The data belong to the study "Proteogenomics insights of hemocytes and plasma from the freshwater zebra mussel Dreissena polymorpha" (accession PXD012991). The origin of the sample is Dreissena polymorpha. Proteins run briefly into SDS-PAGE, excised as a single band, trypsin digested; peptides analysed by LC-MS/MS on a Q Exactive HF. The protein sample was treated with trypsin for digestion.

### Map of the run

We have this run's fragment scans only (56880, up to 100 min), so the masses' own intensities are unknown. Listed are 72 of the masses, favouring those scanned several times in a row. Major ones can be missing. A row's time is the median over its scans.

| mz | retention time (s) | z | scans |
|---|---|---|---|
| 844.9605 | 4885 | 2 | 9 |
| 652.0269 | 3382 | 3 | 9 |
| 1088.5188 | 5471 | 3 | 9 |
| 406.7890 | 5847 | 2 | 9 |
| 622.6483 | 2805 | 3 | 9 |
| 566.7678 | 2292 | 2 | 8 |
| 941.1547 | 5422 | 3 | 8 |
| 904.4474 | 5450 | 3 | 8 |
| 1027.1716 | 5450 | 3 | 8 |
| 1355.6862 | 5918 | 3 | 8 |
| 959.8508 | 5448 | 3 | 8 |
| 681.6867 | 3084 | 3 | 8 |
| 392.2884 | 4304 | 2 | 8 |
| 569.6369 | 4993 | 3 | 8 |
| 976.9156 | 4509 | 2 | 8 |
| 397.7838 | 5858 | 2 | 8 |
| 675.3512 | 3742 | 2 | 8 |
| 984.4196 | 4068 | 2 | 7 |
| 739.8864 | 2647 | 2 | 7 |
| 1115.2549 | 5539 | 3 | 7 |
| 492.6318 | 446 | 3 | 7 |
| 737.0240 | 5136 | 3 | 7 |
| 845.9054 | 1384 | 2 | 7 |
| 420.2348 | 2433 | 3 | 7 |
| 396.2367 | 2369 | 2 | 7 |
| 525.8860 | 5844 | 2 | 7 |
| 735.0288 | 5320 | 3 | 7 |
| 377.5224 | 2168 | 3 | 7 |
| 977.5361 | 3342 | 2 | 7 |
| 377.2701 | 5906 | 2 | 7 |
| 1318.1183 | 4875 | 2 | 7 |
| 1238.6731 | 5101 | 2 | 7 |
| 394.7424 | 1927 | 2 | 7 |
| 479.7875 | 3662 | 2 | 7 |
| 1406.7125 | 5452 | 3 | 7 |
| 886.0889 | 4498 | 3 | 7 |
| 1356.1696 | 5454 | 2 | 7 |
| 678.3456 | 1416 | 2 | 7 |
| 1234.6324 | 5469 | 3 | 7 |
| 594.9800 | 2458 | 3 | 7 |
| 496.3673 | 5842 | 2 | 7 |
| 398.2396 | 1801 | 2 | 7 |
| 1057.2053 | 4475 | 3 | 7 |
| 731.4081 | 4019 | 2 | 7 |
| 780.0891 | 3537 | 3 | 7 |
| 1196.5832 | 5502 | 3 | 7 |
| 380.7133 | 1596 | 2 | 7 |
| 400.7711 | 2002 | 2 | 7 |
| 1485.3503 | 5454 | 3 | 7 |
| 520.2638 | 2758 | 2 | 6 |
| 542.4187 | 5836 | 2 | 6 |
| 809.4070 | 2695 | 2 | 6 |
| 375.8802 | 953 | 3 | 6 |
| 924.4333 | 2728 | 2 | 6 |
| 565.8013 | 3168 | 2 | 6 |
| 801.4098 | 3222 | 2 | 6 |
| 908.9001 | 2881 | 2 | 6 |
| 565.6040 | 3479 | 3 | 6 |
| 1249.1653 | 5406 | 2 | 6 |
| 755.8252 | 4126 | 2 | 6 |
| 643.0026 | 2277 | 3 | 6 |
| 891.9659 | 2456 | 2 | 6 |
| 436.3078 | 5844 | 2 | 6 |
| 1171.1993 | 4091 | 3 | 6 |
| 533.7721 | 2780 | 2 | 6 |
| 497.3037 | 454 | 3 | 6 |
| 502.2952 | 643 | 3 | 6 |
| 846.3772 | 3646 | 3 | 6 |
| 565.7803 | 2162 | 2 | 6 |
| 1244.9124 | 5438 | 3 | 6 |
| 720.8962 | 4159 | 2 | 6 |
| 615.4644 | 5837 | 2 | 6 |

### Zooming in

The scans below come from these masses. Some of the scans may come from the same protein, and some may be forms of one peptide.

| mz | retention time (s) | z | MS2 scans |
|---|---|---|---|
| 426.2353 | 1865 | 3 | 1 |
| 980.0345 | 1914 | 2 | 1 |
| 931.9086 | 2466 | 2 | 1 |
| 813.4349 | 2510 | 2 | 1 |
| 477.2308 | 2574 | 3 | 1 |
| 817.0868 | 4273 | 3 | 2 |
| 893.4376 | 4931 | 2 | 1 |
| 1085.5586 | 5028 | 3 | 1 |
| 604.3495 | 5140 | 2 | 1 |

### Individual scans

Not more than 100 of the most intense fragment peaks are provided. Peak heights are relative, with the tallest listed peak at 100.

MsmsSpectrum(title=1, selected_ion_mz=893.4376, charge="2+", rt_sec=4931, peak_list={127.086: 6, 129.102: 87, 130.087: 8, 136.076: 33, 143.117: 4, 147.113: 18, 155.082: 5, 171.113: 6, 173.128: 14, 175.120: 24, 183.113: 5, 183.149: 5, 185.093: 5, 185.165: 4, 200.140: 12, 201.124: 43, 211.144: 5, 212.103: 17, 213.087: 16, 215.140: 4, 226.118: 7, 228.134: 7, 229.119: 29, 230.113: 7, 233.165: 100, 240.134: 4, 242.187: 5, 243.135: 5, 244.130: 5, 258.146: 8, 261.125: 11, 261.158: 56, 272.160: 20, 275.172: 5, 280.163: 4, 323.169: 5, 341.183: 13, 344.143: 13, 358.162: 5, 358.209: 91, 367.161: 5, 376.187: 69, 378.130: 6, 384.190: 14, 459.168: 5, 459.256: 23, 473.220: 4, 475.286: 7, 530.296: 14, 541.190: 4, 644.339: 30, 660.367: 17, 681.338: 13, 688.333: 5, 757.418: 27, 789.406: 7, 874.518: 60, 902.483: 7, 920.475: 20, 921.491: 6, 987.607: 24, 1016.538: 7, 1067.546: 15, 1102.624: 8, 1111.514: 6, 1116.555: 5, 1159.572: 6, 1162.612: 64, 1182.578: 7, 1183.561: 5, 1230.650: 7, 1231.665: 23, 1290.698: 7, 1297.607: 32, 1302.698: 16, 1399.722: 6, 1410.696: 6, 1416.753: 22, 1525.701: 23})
Peak labels:
mz,ion
147.113,y1 +K
358.209,y3 +PN
459.256,y4 +T
530.296,y5 +A
644.339,y6 +N
757.418,y7 +L
920.475,y8 +Y
1067.546,y9 +F
1182.578,y10 +D
1297.607,y11 +D
1410.696,y12 +L
261.158,b2 +FL
376.187,b3 +D
1525.701,b13
129.102,y1-H2O
130.087,y1-NH3
244.130,y2-NH3
341.183,y3-NH3
902.483,y8-H2O
233.165,a2
200.140,LN-CO internal
201.124,LD-CO internal
212.103,PN internal
228.134,LN internal
229.119,LD internal
344.143,DLD internal
378.130,DDF internal
384.190,NATP internal
459.168,DLDD internal
541.190,DDFY internal
136.076,imm Y
Candidates:
- FLDLDDFYLNATPNK | 0.99
From: Deoxynucleoside kinase domain-containing protein (DPMN_063211, A0A9D4CB94)

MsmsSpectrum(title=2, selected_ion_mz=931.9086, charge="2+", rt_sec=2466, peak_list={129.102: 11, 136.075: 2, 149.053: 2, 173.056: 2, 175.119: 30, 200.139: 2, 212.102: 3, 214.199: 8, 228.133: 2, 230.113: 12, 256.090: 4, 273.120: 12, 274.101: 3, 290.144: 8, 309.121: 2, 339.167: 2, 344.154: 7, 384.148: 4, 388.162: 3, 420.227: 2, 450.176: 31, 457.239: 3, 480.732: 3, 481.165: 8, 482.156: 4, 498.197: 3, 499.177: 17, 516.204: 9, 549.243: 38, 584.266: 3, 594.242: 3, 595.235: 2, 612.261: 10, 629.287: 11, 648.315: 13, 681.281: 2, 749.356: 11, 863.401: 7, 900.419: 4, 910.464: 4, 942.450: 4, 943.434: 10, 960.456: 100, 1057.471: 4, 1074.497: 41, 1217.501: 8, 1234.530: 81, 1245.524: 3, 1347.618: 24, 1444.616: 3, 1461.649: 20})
Peak labels:
mz,ion
175.119,y1 +R
290.144,y2 +D
450.176,y3 +C[+57.0215]
549.243,y4 +V
648.315,y5 +V
749.356,y6 +T
863.401,y7 +N
960.456,y8 +P
480.732,y8^2
1074.497,y9 +N
1234.530,y10 +C[+57.0215]
1347.618,y11 +L
1461.649,y12 +N
173.056,b2 +GD
274.101,b3 +T
516.204,b5 +QN
629.287,b6 +L
273.120,y2-NH3
942.450,y8-H2O
943.434,y8-NH3
1057.471,y9-NH3
1217.501,y10-NH3
1444.616,y12-NH3
256.090,b3-H2O
384.148,b4-H2O
498.197,b5-H2O
499.177,b5-NH3
612.261,b6-NH3
200.139,NL-CO internal
212.102,NP internal
228.133,NL internal
230.113,TQ internal
344.154,TQN internal
388.162,NLC[+57.0215] internal
457.239,TQNL internal
Candidates:
- GDTQNLC[+57.0215]NPNTVVC[+57.0215]DR | 0.99
From: Uncharacterized protein (DPMN_145280, A0A9D4F8B1)

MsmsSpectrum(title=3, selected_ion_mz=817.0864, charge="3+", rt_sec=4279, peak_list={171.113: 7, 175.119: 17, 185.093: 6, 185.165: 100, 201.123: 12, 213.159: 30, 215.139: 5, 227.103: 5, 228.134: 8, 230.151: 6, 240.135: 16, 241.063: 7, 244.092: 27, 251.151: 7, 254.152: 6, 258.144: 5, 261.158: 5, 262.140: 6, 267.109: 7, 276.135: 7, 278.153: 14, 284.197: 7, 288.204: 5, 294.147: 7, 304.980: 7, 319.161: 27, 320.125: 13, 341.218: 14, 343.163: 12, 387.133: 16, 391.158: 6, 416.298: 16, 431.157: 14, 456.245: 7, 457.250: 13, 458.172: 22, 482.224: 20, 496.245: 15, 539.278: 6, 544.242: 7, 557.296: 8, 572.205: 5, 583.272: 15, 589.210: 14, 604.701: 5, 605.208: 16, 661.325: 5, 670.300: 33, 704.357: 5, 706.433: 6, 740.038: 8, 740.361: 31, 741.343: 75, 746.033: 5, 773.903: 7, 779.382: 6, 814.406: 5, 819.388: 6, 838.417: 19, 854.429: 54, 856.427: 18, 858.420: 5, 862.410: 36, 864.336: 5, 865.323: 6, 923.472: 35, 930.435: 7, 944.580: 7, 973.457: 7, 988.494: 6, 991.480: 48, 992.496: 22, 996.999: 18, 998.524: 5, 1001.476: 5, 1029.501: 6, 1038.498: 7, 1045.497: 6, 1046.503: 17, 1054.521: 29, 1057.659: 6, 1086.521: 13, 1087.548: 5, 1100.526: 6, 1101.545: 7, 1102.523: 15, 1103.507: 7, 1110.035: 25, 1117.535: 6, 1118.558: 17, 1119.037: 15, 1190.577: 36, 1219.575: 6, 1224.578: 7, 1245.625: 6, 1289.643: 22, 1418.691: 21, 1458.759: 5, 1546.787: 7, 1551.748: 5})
Peak labels: none
Candidates: not identified

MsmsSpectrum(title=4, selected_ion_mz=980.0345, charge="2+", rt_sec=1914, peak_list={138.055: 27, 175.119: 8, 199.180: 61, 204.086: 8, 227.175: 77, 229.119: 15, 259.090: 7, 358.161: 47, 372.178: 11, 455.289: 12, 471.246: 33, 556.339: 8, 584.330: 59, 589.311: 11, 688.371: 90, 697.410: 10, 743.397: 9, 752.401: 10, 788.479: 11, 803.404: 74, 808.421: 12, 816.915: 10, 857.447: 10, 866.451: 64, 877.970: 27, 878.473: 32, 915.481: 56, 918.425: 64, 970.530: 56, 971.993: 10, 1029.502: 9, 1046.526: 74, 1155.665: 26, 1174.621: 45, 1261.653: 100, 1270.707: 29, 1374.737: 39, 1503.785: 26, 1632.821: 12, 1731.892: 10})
Peak labels:
mz,ion
175.119,y1 +R
1261.653,y9
1374.737,y10 +L
229.119,b2 +VE
471.246,b4 +LE
584.330,b5 +L
697.410,b6 +L
857.447,b7 +C[+57.0215]
970.530,b8 +L
556.339,a5
372.178,ELE internal
Candidates:
- VELELLC[+57.0215]LRSWDRLR with an M+1 precursor | 0.98
From: Uncharacterized protein (DPMN_038499, A0A9D4RNA2)

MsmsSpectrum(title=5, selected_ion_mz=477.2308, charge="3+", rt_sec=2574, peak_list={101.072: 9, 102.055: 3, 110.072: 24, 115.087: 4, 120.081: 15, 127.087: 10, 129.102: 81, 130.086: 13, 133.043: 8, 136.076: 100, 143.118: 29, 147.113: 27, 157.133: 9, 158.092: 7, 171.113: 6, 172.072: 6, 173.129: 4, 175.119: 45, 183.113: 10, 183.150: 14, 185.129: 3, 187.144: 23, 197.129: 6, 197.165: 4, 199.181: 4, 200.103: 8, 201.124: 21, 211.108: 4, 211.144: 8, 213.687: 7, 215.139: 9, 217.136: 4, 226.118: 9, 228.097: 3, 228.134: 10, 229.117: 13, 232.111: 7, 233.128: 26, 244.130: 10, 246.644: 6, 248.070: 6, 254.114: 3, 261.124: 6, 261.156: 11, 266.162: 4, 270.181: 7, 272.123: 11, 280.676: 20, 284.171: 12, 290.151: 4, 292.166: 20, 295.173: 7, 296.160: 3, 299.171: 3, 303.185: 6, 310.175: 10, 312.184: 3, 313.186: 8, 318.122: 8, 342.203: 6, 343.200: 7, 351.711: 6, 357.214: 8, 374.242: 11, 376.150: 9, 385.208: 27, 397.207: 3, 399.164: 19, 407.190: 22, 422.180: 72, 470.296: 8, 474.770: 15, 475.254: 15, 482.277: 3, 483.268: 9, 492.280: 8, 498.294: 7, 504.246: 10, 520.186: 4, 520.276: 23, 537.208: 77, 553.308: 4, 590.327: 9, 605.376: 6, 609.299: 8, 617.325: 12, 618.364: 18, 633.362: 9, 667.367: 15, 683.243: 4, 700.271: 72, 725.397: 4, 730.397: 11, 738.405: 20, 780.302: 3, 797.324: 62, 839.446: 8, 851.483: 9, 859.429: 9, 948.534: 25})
Peak labels:
mz,ion
175.119,y1 +R
422.180,y3 +SC[+57.0215]
537.208,y4 +D
700.271,y5 +Y
797.324,y6 +P
399.164,y6^2
292.166,b2 +YK
407.190,b3 +D
520.276,b4 +I
633.362,b5 +L
158.092,y1-NH3
318.122,y2-NH3
520.186,y4-NH3
683.243,y5-NH3
780.302,y6-NH3
492.280,a4
342.203,DIL internal
357.214,KDI internal
376.150,PYD internal
470.296,KDIL internal
133.043,imm C(cam)
136.076,imm Y
Candidates:
- YKDILPYDSC[+57.0215]R | 0.98
From: protein-tyrosine-phosphatase (DPMN_129971, A0A9D4K107)

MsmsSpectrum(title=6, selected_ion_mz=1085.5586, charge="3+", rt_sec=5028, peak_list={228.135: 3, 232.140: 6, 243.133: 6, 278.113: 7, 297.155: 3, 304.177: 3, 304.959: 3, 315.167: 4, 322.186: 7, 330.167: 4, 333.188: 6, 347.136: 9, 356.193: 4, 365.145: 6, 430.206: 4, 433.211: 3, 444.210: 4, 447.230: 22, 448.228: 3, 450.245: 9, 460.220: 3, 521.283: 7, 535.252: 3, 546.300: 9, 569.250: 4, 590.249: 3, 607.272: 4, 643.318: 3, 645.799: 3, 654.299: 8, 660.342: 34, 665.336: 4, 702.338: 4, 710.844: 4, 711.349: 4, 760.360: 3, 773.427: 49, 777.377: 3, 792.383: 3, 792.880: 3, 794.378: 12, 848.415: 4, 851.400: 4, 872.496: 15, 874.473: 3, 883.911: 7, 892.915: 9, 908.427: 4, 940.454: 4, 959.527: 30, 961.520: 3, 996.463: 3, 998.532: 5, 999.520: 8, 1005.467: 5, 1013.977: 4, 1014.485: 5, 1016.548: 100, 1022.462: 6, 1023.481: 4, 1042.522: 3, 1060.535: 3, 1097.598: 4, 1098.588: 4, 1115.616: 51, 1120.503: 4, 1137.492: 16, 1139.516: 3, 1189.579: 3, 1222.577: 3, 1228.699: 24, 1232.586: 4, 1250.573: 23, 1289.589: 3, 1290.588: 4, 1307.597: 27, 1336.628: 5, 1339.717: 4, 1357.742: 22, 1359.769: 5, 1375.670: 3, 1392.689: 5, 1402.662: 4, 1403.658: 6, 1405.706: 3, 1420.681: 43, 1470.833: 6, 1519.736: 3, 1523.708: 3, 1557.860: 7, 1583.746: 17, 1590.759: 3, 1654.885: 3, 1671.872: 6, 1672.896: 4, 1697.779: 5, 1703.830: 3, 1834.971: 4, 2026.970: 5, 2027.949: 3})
Peak labels:
mz,ion
232.140,y2 +GR
333.188,y3 +T
447.230,y4 +N
546.300,y5 +V
660.342,y6 +N
773.427,y7 +L
872.496,y8 +V
959.527,y9 +S
1016.548,y10 +G
1115.616,y11 +V
1228.699,y12 +I
1357.742,y13 +E
1470.833,y14 +L
1557.860,y15 +S
1834.971,y17 +YN
322.186,b3 +HAI
450.245,b4 +Q
521.283,b5 +A
665.336,b7 +GS
794.378,b8 +E
851.400,b9 +G
908.427,b10 +G
1022.462,b11 +N
1137.492,b12 +D
569.250,b12^2
1250.573,b13 +L
1307.597,b14 +G
654.299,b14^2
1420.681,b15 +I
710.844,b15^2
1583.746,b16 +Y
792.383,b16^2
1697.779,b17 +N
892.915,b18^2 +S
1013.977,b20^2 +LE
430.206,y4-NH3
643.318,y6-NH3
998.532,y10-H2O
999.520,y10-NH3
1097.598,y11-H2O
1098.588,y11-NH3
1654.885,y16-NH3
304.177,b3-H2O
1289.589,b14-H2O
1402.662,b15-H2O
1403.658,b15-NH3
702.338,b15-NH3^2
883.911,b18-H2O^2
940.454,b19-H2O^2
1005.467,b20-NH3^2
1222.577,a13
1392.689,a15
228.135,LN internal
243.133,LE internal
278.113,YN internal
297.155,NSL-H2O internal
315.167,NSL internal
330.167,SLE internal
347.136,YNS-H2O internal
365.145,YNS internal
444.210,NSLE internal
711.349,b15^2 M+1
792.880,b16^2 M+1
1014.485,b20^2 M+1
1290.588,b14-H2O M+1
Candidates:
- HAIQAGSEGGNDLGIYNSLEIVGSVLNVNTGR | 0.90
From: Peptidase M16 N-terminal domain-containing protein (DPMN_026817, A0A9D4LU38)

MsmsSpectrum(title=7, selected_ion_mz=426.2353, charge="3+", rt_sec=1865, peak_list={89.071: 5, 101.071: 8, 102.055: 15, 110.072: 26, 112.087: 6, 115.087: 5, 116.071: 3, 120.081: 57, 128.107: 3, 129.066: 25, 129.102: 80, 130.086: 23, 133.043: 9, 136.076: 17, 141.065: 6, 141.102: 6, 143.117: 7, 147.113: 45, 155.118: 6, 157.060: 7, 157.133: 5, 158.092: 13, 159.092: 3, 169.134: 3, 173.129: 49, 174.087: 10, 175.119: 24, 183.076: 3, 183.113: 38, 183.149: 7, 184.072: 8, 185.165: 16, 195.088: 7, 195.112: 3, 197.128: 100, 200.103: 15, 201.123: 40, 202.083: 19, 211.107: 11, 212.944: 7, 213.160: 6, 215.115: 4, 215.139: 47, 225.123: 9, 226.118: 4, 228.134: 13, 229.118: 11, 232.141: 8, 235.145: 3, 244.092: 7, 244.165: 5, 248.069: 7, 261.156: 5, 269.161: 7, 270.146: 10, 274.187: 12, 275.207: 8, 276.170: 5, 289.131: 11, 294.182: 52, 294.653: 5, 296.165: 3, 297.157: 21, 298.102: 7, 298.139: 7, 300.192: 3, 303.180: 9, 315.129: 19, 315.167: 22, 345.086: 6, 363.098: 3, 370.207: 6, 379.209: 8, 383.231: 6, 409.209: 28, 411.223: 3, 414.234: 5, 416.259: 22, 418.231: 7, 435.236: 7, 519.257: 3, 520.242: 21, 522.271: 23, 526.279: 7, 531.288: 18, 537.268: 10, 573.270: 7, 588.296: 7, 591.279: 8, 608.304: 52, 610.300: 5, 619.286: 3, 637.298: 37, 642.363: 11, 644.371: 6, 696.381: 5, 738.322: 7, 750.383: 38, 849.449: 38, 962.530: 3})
Peak labels:
mz,ion
175.119,y1 +R
303.180,y2 +Q
416.259,y3 +I
215.139,b2 +TL
588.296,b5 +IEM
158.092,y1-NH3
197.128,b2-H2O
101.071,imm Q
102.055,imm E
112.087,imm R-NH3
Candidates:
- TLIEMTTAIQR | 0.90
From: Caspase-3 (DPMN_130628, A0A9D4HBC3)

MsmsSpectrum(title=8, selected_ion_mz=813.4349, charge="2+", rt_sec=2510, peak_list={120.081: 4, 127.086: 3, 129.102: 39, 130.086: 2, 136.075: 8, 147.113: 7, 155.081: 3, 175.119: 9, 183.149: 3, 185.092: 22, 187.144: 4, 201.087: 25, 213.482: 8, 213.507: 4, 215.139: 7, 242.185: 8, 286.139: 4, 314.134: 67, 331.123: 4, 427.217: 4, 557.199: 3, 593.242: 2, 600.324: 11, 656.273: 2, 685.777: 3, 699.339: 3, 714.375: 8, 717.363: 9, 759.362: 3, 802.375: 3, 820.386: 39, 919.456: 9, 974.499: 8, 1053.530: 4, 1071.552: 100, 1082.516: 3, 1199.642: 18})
Peak labels:
mz,ion
175.119,y1 +R
717.363,y7
974.499,y10 +TGV
1071.552,y11 +P
1199.642,y12 +K
600.324,y12^2
185.092,b2 +[+42.0106]-AA
314.134,b3 +E
427.217,b4 +I
286.139,a3
201.087,AE internal
242.185,IK internal
Candidates:
- [+42.0106]-AAEIKPTGVGTNGNVR | 0.90
From: WD repeat and FYVE domain-containing protein 2 (DPMN_135796, A0A9D4JC19)

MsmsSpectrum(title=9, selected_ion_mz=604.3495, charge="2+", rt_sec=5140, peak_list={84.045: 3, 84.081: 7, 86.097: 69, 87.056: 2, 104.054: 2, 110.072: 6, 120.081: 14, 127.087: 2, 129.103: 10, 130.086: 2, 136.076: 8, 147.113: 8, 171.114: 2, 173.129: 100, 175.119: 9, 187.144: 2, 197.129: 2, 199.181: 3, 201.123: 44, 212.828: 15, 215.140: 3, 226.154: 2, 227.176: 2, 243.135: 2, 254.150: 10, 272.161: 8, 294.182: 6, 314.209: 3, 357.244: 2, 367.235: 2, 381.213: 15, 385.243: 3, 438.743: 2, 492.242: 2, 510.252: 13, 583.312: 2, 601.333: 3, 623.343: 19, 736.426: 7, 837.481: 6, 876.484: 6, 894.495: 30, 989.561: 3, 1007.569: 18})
Peak labels:
mz,ion
147.113,y1 +K
294.182,y2 +F
381.213,y3 +S
510.252,y4 +E
623.343,y5 +I
736.426,y6 +I
837.481,y7 +T
894.495,y8 +G
1007.569,y9 +L
201.123,b2 +SL
314.209,b3 +L
129.103,y1-H2O
130.086,y1-NH3
492.242,y4-H2O
876.484,y8-H2O
438.743,y8-H2O^2
989.561,y9-H2O
173.129,a2
171.114,LG internal
187.144,TI-CO internal
197.129,TI-H2O internal
199.181,LL-CO internal
215.140,TI internal
227.176,LL internal
243.135,IE internal
254.150,LGT-H2O internal
272.161,LGT internal
385.243,LLGT internal
84.045,imm E-H2O
84.081,imm K-NH3
86.097,imm L/I
120.081,imm F
Candidates:
- SLLGTIIESFK | 0.99
From: Uncharacterized protein (DPMN_005151, A0A9D4MRL7)

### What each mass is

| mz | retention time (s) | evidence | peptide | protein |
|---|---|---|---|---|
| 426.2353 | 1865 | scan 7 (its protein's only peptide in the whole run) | TLIEMTTAIQR | Caspase-3 (A0A9D4HBC3) (rests on one peptide) |
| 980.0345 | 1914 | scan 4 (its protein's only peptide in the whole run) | VELELLC[+57.0215]LRSWDRLR with an M+1 precursor | Uncharacterized protein (A0A9D4RNA2) (rests on one peptide) |
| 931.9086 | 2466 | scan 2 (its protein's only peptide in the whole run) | GDTQNLC[+57.0215]NPNTVVC[+57.0215]DR | Uncharacterized protein (A0A9D4F8B1) (rests on one peptide) |
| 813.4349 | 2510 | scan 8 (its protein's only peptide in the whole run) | [+42.0106]-AAEIKPTGVGTNGNVR | WD repeat and FYVE domain-containing protein 2 (A0A9D4JC19) (rests on one peptide) |
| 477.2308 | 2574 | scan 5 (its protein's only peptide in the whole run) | YKDILPYDSC[+57.0215]R | protein-tyrosine-phosphatase (A0A9D4K107) (rests on one peptide) |
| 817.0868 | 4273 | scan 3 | no label | - |
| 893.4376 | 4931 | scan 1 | FLDLDDFYLNATPNK | Deoxynucleoside kinase domain-containing protein (A0A9D4CB94) |
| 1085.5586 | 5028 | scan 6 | HAIQAGSEGGNDLGIYNSLEIVGSVLNVNTGR | Peptidase M16 N-terminal domain-containing protein (A0A9D4LU38) |
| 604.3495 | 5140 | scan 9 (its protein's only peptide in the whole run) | SLLGTIIESFK | Uncharacterized protein (A0A9D4MRL7) (rests on one peptide) |